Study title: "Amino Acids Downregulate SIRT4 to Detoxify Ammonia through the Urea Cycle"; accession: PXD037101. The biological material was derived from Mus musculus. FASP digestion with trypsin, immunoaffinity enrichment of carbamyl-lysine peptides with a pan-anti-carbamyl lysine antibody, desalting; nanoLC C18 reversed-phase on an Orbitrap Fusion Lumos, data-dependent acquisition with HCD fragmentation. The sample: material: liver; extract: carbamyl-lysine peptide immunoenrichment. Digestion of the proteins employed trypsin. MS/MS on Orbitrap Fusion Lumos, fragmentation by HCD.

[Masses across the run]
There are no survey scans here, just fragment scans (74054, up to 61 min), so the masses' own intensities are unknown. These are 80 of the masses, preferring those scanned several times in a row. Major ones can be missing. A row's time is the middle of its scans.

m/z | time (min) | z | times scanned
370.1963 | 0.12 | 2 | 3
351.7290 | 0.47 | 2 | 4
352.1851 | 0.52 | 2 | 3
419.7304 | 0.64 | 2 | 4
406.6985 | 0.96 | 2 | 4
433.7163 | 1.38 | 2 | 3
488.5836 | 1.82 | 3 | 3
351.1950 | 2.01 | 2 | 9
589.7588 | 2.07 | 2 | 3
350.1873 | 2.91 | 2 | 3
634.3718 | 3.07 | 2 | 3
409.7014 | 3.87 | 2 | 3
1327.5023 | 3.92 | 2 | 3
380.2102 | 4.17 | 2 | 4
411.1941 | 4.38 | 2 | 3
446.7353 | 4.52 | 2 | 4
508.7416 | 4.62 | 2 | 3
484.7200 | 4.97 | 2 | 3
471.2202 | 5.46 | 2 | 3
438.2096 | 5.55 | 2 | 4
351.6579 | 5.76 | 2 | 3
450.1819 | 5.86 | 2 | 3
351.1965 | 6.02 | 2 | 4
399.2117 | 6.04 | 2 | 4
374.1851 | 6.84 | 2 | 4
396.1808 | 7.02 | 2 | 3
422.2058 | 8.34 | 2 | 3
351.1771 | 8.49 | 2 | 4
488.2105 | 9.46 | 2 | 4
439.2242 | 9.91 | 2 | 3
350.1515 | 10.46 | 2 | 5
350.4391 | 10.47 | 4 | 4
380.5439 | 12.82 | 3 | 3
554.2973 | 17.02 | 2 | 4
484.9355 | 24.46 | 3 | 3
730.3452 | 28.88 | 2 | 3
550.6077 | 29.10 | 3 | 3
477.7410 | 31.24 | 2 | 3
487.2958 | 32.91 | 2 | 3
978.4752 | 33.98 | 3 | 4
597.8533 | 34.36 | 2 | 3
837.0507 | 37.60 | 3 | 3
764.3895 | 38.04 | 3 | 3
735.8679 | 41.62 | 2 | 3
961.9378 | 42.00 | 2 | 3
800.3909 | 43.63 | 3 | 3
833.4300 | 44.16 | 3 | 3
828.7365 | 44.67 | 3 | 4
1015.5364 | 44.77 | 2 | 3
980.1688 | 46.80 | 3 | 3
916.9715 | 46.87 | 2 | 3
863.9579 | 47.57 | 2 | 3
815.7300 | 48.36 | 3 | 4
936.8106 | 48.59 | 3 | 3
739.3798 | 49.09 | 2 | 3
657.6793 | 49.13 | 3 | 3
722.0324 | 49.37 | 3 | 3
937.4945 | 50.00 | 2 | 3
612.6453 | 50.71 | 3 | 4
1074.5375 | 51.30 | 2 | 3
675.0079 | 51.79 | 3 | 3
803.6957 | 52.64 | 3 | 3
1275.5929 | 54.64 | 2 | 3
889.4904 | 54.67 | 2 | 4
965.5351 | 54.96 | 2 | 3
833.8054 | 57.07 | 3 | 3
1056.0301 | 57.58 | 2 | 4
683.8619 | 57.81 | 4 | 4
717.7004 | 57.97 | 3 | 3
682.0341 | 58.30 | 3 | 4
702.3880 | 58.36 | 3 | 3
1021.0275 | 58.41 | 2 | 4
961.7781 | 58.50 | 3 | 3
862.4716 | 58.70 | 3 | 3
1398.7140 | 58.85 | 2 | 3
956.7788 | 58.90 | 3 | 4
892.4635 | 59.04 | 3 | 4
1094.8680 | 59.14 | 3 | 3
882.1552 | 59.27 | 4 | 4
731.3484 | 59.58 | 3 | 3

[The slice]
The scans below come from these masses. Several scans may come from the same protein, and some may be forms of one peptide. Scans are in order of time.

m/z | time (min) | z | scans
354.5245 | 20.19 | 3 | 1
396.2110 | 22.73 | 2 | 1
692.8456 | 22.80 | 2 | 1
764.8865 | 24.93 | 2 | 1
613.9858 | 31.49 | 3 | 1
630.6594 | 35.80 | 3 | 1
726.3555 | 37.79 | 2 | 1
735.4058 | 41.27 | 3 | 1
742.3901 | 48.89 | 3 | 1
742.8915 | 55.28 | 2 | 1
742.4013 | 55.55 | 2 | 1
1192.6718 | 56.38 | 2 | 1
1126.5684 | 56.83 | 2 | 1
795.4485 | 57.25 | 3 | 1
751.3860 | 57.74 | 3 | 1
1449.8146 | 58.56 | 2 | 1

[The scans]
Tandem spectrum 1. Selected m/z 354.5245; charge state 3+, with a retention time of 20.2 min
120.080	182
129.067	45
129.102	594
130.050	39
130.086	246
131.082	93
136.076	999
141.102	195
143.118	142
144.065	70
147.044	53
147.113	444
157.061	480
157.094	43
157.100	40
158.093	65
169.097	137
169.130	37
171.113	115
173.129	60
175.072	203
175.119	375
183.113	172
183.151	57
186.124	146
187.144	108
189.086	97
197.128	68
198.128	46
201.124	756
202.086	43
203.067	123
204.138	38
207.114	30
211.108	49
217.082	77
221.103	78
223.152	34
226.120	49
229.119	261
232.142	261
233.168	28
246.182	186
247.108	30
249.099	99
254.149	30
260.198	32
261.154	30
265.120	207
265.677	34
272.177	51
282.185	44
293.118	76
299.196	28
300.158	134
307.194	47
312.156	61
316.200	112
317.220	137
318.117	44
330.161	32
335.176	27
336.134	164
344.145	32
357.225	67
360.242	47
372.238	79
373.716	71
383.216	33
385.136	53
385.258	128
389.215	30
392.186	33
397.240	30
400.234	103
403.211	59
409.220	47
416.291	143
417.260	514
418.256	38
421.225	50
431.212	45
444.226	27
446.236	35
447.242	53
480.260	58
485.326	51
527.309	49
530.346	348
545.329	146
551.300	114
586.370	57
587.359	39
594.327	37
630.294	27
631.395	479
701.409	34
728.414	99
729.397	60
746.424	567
Proposed peptide: SDLDTLK[+57.0215]GR
Confidence in the match: favoured
Peak assignments: {"y1": 175.119, "y2": 232.142, "y3": 417.260, "y4": 530.346, "y4^2": 265.677, "y5": 631.395, "y5^2": 316.200, "y6": 746.424, "y6^2": 373.716, "b2": 203.067, "b8^2": 444.226, "y1-17": 158.093, "y3-17": 400.234, "y5-18^2": 307.194, "y6-18": 728.414, "y6-17": 729.397, "a2": 175.072, "internal DLD": 344.145}

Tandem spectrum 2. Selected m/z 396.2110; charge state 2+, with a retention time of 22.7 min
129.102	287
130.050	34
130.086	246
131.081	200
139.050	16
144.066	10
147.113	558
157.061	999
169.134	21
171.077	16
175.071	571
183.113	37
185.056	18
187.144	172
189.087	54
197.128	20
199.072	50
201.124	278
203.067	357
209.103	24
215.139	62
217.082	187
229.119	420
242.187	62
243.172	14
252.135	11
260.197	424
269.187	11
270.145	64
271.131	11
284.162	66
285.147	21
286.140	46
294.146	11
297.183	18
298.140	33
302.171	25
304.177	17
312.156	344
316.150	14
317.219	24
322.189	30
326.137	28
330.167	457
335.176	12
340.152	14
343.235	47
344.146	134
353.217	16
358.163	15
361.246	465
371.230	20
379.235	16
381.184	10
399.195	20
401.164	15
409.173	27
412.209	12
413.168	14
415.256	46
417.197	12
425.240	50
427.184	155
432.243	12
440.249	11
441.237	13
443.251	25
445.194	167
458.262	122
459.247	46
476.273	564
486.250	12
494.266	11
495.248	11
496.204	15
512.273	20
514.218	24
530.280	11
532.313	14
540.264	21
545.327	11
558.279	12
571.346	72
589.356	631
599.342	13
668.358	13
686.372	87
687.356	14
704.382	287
Proposed peptide: SDLDTLK
Confidence in the match: secure
Peak assignments: {"y1": 147.113, "y2": 260.197, "y3": 361.246, "y4": 476.273, "y5": 589.356, "y6": 704.382, "b2": 203.067, "b3": 316.150, "y1-18": 129.102, "y1-17": 130.086, "y2-18": 242.187, "y2-17": 243.172, "y3-18": 343.235, "y4-18": 458.262, "y4-17": 459.247, "y5-18": 571.346, "y6-18": 686.372, "y6-17": 687.356, "b2-18": 185.056, "b3-18": 298.140, "b4-18": 413.168, "b5-18": 514.218, "a2": 175.071, "internal TL-28": 187.144, "internal DT-28": 189.087, "internal TL-18": 197.128, "internal DT-18": 199.072, "internal DL-28": 201.124, "internal TL": 215.139, "internal DT": 217.082, "internal DL": 229.119, "internal LDT-18": 312.156, "internal LDT": 330.167, "internal DLD": 344.146, "internal LDTL": 443.251, "internal DLDT": 445.194}

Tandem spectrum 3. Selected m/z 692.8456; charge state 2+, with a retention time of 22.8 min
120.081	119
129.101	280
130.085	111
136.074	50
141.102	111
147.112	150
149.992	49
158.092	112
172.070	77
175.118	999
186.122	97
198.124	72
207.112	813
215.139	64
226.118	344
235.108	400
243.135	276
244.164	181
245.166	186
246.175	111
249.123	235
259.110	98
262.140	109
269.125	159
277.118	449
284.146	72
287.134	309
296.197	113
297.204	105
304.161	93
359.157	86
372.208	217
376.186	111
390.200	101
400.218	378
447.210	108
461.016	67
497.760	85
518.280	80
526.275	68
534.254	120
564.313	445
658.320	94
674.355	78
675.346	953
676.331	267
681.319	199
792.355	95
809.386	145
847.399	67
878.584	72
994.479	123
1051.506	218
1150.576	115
Proposed peptide: SFVGK[+57.0215]QFSANDK
Confidence in the match: probable
Peak assignments: {"y1": 147.112, "y2": 262.140, "y3": 376.186, "y5": 534.254, "y6": 681.319, "y7": 809.386, "y8": 994.479, "y8^2": 497.760, "y9": 1051.506, "y10": 1150.576, "b2": 235.108, "y1-18": 129.101, "y1-17": 130.085, "y3-17": 359.157, "y7-17": 792.355, "a2": 207.112, "imm(F)": 120.081}

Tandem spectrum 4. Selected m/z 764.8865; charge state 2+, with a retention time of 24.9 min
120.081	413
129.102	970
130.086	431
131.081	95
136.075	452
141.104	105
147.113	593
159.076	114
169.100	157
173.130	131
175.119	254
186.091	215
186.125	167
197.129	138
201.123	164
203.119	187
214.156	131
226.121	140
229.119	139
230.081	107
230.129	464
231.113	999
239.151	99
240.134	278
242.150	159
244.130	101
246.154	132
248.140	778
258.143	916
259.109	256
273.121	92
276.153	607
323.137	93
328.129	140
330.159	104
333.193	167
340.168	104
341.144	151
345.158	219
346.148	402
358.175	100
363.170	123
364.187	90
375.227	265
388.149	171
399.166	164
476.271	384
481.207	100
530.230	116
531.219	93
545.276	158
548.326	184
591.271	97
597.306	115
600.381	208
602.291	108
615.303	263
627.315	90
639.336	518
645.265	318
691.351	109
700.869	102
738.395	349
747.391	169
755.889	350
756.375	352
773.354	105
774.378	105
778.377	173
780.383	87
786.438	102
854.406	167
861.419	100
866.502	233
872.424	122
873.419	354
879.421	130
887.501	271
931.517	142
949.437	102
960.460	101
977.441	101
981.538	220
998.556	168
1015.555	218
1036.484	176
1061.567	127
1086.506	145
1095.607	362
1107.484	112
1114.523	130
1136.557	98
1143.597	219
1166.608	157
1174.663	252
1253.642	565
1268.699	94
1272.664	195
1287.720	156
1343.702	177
Proposed peptide: QFSANDKVYTVEK
Confidence in the match: secure
Peak assignments: {"y1": 147.113, "y2": 276.153, "y3": 375.227, "y4": 476.271, "y5": 639.336, "y6": 738.395, "y7": 866.502, "y8": 981.538, "y10": 1166.608, "y11": 1253.642, "y12^2": 700.869, "b3": 363.170, "b11^2": 627.315, "y1-18": 129.102, "y1-17": 130.086, "y2-18": 258.143, "b2-17": 259.109, "b3-18": 345.158, "b5-18": 530.230, "b5-17": 531.219, "b6-18": 645.265, "b7-18": 773.354, "b8-18": 872.424, "b8-17": 873.419, "b9-17": 1036.484, "b10-18": 1136.557, "a2": 248.140, "p-18^2": 755.889, "p-17^2": 756.375, "internal SA-28": 131.081, "internal SA": 159.076, "internal TV-28": 173.130, "internal TV": 201.123, "internal VE": 229.119, "internal DK": 244.130, "internal SAN": 273.121, "internal NDK": 358.175, "internal VYT": 364.187, "internal SAND": 388.149, "imm(F)": 120.081, "imm(Y)": 136.075}

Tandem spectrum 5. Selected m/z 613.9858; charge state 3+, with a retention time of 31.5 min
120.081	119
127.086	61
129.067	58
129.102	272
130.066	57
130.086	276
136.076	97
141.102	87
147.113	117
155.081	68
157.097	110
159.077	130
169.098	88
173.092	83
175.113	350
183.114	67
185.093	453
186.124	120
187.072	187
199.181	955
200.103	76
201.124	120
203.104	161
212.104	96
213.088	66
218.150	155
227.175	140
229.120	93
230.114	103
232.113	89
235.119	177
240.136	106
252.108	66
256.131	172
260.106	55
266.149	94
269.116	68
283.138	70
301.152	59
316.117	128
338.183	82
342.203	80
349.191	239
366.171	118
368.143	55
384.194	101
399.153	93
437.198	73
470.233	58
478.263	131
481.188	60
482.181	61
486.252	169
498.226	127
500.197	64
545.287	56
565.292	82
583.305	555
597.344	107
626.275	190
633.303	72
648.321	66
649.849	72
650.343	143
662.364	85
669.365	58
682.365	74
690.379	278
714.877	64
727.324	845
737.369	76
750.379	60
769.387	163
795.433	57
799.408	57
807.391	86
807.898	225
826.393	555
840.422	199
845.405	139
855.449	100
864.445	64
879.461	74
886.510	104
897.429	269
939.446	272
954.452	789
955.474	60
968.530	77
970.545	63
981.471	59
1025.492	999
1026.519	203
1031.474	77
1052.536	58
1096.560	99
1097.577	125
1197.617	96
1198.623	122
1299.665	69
Proposed peptide: LIDAETTAK[+57.0215]AWPHMAK
Confidence in the match: favoured
Peak assignments: {"y1": 147.113, "y2": 218.150, "y3": 349.191, "y4": 486.252, "y5": 583.305, "y6": 769.387, "y7": 840.422, "y9": 1096.560, "y10": 1197.617, "y11^2": 649.849, "y14^2": 807.391, "b2": 227.175, "b3": 342.203, "y1-18": 129.102, "y1-17": 130.086, "y2-17": 201.124, "y4-17^2": 235.119, "b13-18^2": 737.369, "a2": 199.181, "internal DAE": 316.117, "internal PHMA": 437.198, "y10 13C": 1198.623}

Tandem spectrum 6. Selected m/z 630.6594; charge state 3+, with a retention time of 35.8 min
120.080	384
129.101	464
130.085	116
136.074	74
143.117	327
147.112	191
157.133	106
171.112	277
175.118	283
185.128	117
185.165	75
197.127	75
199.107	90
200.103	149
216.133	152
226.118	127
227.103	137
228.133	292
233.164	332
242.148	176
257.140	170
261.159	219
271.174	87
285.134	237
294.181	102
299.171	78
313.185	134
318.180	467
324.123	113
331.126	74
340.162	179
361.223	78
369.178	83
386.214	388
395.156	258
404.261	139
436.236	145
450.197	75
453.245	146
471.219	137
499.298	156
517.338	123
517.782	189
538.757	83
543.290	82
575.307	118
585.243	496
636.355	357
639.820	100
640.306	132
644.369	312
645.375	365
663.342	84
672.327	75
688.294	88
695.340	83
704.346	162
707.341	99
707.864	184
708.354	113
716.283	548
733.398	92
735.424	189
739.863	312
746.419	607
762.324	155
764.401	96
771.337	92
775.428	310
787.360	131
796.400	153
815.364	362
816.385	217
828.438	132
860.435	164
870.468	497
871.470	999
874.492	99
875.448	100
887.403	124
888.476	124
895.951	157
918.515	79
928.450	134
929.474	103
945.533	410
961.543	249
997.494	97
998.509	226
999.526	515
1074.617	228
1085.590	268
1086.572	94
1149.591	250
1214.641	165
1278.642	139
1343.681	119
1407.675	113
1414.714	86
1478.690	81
Proposed peptide: VAGALAEEGM[+15.9949]GLEEITKR
Confidence in the match: secure
Peak assignments: {"y1": 175.118, "y3": 404.261, "y4": 517.338, "y6": 775.428, "y8": 945.533, "y10": 1149.591, "y11": 1278.642, "y11^2": 639.820, "y12": 1407.675, "y12^2": 704.346, "y13^2": 739.863, "y14^2": 796.400, "y16^2": 860.435, "y17^2": 895.951, "b2": 171.112, "b3": 228.133, "b4": 299.171, "y10-64": 1085.590, "y11-64": 1214.641, "y12-64": 1343.681, "y12-18^2": 695.340, "y13-64": 1414.714, "y13-64^2": 707.864, "y14-64^2": 764.401, "a2": 143.117, "a4": 271.174, "internal AGA": 200.103, "internal GAL": 242.148, "internal AGAL": 313.185}

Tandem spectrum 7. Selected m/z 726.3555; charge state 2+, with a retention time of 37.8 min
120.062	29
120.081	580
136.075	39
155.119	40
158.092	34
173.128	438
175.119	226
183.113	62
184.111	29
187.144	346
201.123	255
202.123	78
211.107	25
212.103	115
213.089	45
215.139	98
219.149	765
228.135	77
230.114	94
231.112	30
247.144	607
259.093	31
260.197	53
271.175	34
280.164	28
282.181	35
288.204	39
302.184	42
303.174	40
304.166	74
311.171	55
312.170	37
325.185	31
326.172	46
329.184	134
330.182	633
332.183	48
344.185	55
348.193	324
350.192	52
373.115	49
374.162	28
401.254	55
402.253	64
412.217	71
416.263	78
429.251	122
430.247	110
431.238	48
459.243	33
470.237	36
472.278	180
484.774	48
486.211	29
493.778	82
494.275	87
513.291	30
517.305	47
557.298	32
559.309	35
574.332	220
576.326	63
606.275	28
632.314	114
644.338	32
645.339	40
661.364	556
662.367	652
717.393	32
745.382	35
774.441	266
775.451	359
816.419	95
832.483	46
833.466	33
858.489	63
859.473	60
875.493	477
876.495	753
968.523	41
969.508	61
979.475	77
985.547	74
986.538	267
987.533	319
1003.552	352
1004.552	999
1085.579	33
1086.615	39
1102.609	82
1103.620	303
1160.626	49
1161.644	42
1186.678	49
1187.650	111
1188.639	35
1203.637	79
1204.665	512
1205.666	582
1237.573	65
Proposed peptide: TIEEYAIC[+57.0215]PDLK
Confidence in the match: probable
Peak assignments: {"y2": 260.197, "y4": 472.278, "y5": 632.314, "y6": 745.382, "y7": 816.419, "y8": 979.475, "y10": 1237.573, "b2": 215.139, "b3": 344.185, "b3-18": 326.172, "a2": 187.144, "imm(Y)": 136.075}
Likely interfering peptide: FVTVQTISGTGALR [z=2] - y1 175.119, b2 247.144, y2 288.204, b3 348.193, y4 416.263, y6 574.332, y7 661.364, y9 875.493, y10 1003.552

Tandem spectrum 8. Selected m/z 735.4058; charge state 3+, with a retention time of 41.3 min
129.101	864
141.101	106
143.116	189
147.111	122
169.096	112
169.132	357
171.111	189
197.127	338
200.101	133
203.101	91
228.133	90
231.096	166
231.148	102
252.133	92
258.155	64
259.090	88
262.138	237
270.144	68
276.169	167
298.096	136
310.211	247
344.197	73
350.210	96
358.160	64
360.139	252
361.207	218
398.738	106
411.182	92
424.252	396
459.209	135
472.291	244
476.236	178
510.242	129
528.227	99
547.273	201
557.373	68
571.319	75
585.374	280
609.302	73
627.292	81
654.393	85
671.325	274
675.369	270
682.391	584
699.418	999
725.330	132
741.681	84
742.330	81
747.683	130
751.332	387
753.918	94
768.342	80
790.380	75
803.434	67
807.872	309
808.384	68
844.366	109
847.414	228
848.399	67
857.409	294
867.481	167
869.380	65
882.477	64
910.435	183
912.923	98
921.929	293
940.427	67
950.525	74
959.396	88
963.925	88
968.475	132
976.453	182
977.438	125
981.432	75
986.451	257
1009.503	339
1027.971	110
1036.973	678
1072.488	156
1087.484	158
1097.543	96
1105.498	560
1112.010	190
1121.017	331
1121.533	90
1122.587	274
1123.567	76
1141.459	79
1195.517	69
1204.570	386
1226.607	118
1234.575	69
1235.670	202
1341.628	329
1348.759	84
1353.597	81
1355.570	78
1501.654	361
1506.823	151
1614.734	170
Proposed peptide: AVAQAGTVGTLLIVK[+57.0215]NYTGDR
Confidence in the match: uncertain
Peak assignments: {"y7": 910.435, "y8": 1009.503, "y9": 1122.587, "y10": 1235.670, "y11": 1348.759, "y13": 1506.823, "y13^2": 753.918, "y16^2": 882.477, "b2": 171.111, "a2": 143.116}

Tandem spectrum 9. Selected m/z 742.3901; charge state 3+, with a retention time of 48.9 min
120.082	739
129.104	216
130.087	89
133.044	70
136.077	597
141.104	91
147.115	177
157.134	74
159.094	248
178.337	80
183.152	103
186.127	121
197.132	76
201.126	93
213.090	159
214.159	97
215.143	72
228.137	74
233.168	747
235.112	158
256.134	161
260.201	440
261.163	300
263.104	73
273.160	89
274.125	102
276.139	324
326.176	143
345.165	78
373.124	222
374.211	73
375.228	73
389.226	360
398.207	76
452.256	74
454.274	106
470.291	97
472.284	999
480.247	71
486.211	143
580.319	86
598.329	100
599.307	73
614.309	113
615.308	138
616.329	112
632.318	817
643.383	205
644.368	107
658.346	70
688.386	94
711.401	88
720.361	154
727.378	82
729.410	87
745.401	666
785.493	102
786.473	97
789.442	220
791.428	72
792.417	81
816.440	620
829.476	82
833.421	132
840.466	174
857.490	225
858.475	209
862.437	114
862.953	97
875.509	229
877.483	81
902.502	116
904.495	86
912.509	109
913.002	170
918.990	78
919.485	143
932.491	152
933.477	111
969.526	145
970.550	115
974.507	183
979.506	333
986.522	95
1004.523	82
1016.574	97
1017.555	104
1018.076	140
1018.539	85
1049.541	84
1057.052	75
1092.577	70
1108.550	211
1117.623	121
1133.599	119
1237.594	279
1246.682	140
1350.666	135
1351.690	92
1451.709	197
Against scan 7, the neutral mass is about 773.45 Da heavier. Recurring here: scan 7's y2, y4, y5 and y10.
Proposed peptide: IFQISK[+57.0215]TIEEYAIC[+57.0215]PDLK
Confidence in the match: favoured
Peak assignments: {"y1": 147.115, "y2": 260.201, "y3": 375.228, "y4": 472.284, "y5": 632.318, "y6": 745.401, "y7": 816.440, "y8": 979.506, "y9": 1108.550, "y10": 1237.594, "y11": 1350.666, "y12": 1451.709, "y14^2": 862.437, "y15^2": 918.990, "b2": 261.163, "b3": 389.226, "b7": 875.509, "b10": 1246.682, "y1-18": 129.104, "y1-17": 130.087, "y4-18": 454.274, "y5-18": 614.309, "y16-17^2": 974.507, "b7-18": 857.490, "b7-17": 858.475, "a2": 233.168, "internal TI-18": 197.132, "internal IS": 201.126, "internal PD": 213.090, "internal TI": 215.143, "internal YA": 235.112, "internal SK[+57.0215]": 273.160, "internal IC[+57.0215]": 274.125, "internal FQ": 276.139, "internal PDL": 326.176, "internal AIC[+57.0215]": 345.165, "internal C[+57.0215]PD": 373.124, "internal SK[+57.0215]T": 374.211, "internal IC[+57.0215]PD": 486.211, "imm(F)": 120.082, "imm(C(cam))": 133.044, "imm(Y)": 136.077, "y15^2 13C": 919.485}

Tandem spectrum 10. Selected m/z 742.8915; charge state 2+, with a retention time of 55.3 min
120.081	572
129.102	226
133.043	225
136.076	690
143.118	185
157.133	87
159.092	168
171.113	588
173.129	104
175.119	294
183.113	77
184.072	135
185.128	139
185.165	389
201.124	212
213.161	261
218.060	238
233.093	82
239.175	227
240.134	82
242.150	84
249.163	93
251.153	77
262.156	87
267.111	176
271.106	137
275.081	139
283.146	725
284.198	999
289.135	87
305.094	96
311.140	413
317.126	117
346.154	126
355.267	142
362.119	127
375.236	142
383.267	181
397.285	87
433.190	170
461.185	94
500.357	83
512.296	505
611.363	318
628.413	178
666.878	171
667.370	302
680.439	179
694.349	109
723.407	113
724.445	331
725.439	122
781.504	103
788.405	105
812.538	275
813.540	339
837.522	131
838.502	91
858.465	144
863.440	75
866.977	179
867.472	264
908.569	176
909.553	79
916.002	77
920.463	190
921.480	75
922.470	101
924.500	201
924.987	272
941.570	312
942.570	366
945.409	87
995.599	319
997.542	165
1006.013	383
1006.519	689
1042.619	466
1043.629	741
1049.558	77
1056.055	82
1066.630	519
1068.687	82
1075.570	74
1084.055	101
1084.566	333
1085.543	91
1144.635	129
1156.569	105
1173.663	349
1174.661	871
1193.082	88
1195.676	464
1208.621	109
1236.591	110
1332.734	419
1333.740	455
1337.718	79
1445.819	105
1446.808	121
Proposed peptide: no peptide assigned

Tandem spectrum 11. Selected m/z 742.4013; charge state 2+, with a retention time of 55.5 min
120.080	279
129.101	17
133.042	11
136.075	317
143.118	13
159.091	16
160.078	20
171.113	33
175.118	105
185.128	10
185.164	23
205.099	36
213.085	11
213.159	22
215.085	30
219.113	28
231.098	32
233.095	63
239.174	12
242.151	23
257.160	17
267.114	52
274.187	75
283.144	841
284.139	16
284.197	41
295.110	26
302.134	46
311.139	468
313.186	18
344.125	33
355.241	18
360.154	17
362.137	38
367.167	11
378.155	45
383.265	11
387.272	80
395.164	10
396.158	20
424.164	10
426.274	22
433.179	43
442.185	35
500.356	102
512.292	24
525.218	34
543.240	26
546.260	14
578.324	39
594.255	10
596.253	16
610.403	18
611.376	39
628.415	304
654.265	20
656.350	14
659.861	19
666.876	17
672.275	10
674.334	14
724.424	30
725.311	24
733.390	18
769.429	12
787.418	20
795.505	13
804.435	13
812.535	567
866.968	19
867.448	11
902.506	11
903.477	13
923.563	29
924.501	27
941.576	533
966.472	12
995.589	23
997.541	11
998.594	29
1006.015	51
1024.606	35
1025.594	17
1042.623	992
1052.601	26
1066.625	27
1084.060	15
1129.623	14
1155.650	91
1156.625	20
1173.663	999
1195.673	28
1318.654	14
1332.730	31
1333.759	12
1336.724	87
Proposed peptide: FYMTEAIQLIVR
Confidence in the match: secure
Peak assignments: {"y1": 175.118, "y2": 274.187, "y3": 387.272, "y4": 500.356, "y5": 628.415, "y7": 812.535, "y8": 941.576, "y9": 1042.623, "y10": 1173.663, "y11": 1336.724, "b2": 311.139, "b3": 442.185, "b5": 672.275, "y2-17": 257.160, "y7-17": 795.505, "y8-18": 923.563, "y9-18": 1024.606, "y9-17": 1025.594, "y10-18": 1155.650, "y10-17": 1156.625, "y10-18^2": 578.324, "y11-18^2": 659.861, "b3-18": 424.164, "b4-18": 525.218, "b5-18": 654.265, "a2": 283.144, "p-18^2": 733.390, "internal AI": 185.128, "internal IV-28": 185.164, "internal MT-28": 205.099, "internal TE-18": 213.085, "internal IV": 213.159, "internal MT-18": 215.085, "internal TE": 231.098, "internal MT": 233.095, "internal IQ": 242.151, "internal YM-28": 267.114, "internal YM": 295.110, "internal TEA": 302.134, "internal AIQ": 313.186, "internal MTE-18": 344.125, "internal MTE": 362.137, "internal YMT": 396.158, "internal AIQL": 426.274, "imm(F)": 120.080, "imm(Y)": 136.075}

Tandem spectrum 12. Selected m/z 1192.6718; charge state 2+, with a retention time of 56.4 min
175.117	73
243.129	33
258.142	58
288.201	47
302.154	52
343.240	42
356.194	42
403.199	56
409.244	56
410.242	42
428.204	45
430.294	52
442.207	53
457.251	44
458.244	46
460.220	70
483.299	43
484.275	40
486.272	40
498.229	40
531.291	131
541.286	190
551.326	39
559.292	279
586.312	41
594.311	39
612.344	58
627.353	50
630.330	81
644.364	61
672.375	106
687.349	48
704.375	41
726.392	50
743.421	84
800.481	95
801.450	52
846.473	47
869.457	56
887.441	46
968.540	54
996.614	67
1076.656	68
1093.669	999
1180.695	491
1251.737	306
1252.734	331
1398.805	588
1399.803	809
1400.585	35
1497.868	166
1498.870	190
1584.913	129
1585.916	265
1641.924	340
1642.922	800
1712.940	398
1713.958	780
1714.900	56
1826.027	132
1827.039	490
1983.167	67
Proposed peptide: GMLTGVIAGSVFASPPVGSILAAIR
Confidence in the match: secure
Peak assignments: {"y1": 175.117, "y2": 288.201, "y10": 996.614, "y11": 1093.669, "y12": 1180.695, "y13": 1251.737, "y14": 1398.805, "y15": 1497.868, "y16": 1584.913, "y17": 1641.924, "y18": 1712.940, "y19": 1826.027, "b3": 302.154, "b4": 403.199, "b5": 460.220, "b6": 559.292, "b7": 672.375, "b8": 743.421, "y11-17": 1076.656, "b5-18": 442.207, "b6-18": 541.286, "b10-18": 869.457, "a6": 531.291, "internal TGV": 258.142, "y13 13C": 1252.734, "y14 13C": 1399.803, "y15 13C": 1498.870}

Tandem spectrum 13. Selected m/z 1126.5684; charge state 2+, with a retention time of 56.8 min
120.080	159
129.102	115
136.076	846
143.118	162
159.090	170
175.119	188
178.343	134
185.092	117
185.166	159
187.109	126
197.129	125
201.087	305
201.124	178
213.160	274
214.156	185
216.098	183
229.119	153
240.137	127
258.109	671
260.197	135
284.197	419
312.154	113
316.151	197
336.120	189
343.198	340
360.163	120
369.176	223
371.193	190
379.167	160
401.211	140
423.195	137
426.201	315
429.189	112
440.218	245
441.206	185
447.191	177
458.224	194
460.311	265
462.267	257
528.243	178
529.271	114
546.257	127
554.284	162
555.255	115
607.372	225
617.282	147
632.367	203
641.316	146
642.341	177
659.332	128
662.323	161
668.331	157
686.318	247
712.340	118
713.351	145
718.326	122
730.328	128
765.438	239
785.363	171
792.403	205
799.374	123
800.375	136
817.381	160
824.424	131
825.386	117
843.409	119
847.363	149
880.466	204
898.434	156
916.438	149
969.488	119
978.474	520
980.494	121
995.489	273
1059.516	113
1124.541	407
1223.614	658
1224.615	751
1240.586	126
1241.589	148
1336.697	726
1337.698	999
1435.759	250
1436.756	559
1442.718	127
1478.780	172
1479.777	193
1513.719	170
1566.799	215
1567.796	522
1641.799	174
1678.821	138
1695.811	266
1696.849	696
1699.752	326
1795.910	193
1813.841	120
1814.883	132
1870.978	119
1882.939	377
Proposed peptide: AEGISVEMVIVEDDSAFTVLK
Confidence in the match: secure
Peak assignments: {"y2": 260.197, "y4": 460.311, "y5": 607.372, "y7": 765.438, "y8": 880.466, "y9": 995.489, "y10": 1124.541, "y11": 1223.614, "y12": 1336.697, "y13": 1435.759, "y14": 1566.799, "y15": 1695.811, "b2": 201.087, "b3": 258.109, "b4": 371.193, "b5": 458.224, "b7": 686.318, "b8": 817.381, "b9": 916.438, "y1-18": 129.102, "y9-17": 978.474, "y15-17": 1678.821, "b5-18": 440.218, "b7-18": 668.331, "b8-18": 799.374, "b9-18": 898.434, "a4": 343.198, "internal SVE": 316.151, "internal SVEM": 447.191, "imm(F)": 120.080, "y11 13C": 1224.615, "y12 13C": 1337.698}

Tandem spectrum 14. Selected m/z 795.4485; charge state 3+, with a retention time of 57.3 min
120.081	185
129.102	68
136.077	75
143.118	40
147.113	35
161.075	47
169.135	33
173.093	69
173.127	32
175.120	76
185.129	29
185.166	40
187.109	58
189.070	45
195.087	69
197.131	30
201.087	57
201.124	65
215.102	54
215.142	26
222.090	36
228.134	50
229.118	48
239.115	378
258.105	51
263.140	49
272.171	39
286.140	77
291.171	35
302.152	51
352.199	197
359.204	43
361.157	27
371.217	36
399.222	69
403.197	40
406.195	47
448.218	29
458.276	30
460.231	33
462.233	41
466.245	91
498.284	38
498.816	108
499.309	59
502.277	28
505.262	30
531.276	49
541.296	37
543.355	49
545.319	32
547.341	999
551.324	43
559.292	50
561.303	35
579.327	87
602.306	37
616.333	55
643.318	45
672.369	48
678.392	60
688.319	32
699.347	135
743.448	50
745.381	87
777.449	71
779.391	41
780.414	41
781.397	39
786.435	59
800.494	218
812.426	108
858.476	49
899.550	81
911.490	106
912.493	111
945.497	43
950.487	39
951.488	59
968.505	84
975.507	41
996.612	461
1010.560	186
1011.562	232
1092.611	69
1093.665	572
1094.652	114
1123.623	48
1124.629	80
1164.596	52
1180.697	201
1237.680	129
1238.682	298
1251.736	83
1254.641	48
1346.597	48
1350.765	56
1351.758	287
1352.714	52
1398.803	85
The same neutral mass as scan 12, in a different charge state. The peaks in common include that scan's b6, b7, y1, y10, y11, y12, y13 and y14.
Proposed peptide: GMLTGVIAGSVFASPPVGSILAAIR
Confidence in the match: secure
Peak assignments: {"y1": 175.120, "y5": 543.355, "y8": 800.494, "y9": 899.550, "y10": 996.612, "y10^2": 498.816, "y11": 1093.665, "y11^2": 547.341, "y12": 1180.697, "y13": 1251.736, "y14": 1398.803, "b2": 189.070, "b3": 302.152, "b4": 403.197, "b5": 460.231, "b6": 559.292, "b7": 672.369, "b11-18": 968.505, "a2": 161.075, "imm(F)": 120.081}

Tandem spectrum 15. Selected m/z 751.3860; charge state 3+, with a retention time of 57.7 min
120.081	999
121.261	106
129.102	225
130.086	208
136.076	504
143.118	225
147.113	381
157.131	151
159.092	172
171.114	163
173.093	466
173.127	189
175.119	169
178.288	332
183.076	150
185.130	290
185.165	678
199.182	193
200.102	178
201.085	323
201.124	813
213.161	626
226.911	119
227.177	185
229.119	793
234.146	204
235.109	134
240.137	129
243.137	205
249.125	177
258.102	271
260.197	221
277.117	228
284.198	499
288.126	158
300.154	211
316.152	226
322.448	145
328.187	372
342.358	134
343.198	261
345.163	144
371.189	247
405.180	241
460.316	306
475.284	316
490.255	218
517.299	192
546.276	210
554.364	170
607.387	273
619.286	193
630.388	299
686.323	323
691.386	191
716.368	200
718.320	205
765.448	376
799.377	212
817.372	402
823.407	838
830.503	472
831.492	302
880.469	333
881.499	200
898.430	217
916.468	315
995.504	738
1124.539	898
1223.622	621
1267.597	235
Same neutral mass as scan 13, at another charge. The peaks in common include that scan's y2, y4, y5, y7, y8, y9, y10 and y11.
Proposed peptide: AEGISVEMVIVEDDSAFTVLK
Confidence in the match: secure
Peak assignments: {"y1": 147.113, "y2": 260.197, "y4": 460.316, "y5": 607.387, "y7": 765.448, "y8": 880.469, "y9": 995.504, "y10": 1124.539, "y11": 1223.622, "b2": 201.085, "b4": 371.189, "b7": 686.323, "b8": 817.372, "y1-18": 129.102, "y1-17": 130.086, "b2-18": 183.076, "b8-18": 799.377, "b9-18": 898.430, "a2": 173.093, "a4": 343.198, "internal EGI": 300.154, "imm(F)": 120.081}

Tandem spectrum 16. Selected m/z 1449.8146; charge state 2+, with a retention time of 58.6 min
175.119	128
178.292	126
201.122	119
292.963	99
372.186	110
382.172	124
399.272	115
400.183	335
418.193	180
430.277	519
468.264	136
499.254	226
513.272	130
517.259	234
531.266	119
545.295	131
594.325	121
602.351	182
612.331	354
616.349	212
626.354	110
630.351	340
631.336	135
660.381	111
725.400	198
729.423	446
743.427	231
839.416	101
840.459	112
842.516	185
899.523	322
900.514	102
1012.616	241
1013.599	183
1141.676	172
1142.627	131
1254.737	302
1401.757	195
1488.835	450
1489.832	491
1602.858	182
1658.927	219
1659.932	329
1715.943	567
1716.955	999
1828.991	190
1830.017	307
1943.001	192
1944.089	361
Proposed peptide: SGSSVVLIVNNLGGLSFLELGIIADAAIR
Confidence in the match: secure
Peak assignments: {"y1": 175.119, "y4": 430.277, "y5": 545.295, "y6": 616.349, "y7": 729.423, "y8": 842.516, "y9": 899.523, "y10": 1012.616, "y11": 1141.676, "y12": 1254.737, "y14": 1488.835, "y16": 1658.927, "y17": 1715.943, "b5": 418.193, "b6": 517.259, "b7": 630.351, "b8": 743.427, "b5-18": 400.183, "b6-18": 499.254, "b7-18": 612.331, "a7": 602.351, "internal LS": 201.122, "y14 13C": 1489.832, "y16 13C": 1659.932, "y17 13C": 1716.955}

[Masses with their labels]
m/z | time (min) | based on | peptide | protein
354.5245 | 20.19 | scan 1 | SDLDTLK[+57.0215]GR (uncertain) | Tkfc, if the peptide is right
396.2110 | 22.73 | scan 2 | SDLDTLK | Tkfc (or a close relative)
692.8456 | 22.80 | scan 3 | SFVGK[+57.0215]QFSANDK | Pgm1
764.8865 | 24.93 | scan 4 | QFSANDKVYTVEK | Pgm1
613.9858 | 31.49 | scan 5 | LIDAETTAK[+57.0215]AWPHMAK (uncertain) | Tkfc, if the peptide is right
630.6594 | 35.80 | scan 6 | VAGALAEEGM[+15.9949]GLEEITKR | Tkfc
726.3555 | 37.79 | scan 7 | TIEEYAIC[+57.0215]PDLK | Pgm1
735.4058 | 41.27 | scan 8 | AVAQAGTVGTLLIVK[+57.0215]NYTGDR (only a guess) | Tkfc, if the peptide is right
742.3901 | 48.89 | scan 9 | IFQISK[+57.0215]TIEEYAIC[+57.0215]PDLK (uncertain) | Pgm1, if the peptide is right
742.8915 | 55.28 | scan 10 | no label | -
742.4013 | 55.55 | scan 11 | FYMTEAIQLIVR | Pgm1
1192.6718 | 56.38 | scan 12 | GMLTGVIAGSVFASPPVGSILAAIR | Tkfc
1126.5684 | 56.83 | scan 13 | AEGISVEMVIVEDDSAFTVLK | Tkfc
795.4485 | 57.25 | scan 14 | GMLTGVIAGSVFASPPVGSILAAIR | Tkfc
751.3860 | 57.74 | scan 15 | AEGISVEMVIVEDDSAFTVLK | Tkfc
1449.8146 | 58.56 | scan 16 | SGSSVVLIVNNLGGLSFLELGIIADAAIR | Tkfc

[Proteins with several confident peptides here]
- Scans 2, 6, 12, 13, 14, 15 and 16: 5 peptides of Triokinase/FMN cyclase (Tkfc, Q8VC30). These scans cover residues 40-46, 70-94, 127-147, 163-180 and 258-286 of its 578 residues. 1 of the peptides could also come from a close relative. Scans 1, 5 and 8 may belong here too.
- Scans 3, 4, 7 and 11: 4 peptides of Phosphoglucomutase-1 (Pgm1, Q9D0F9). These scans cover residues 65-76, 153-164 and 453-470 of its 562 residues. Scan 9 may belong here too.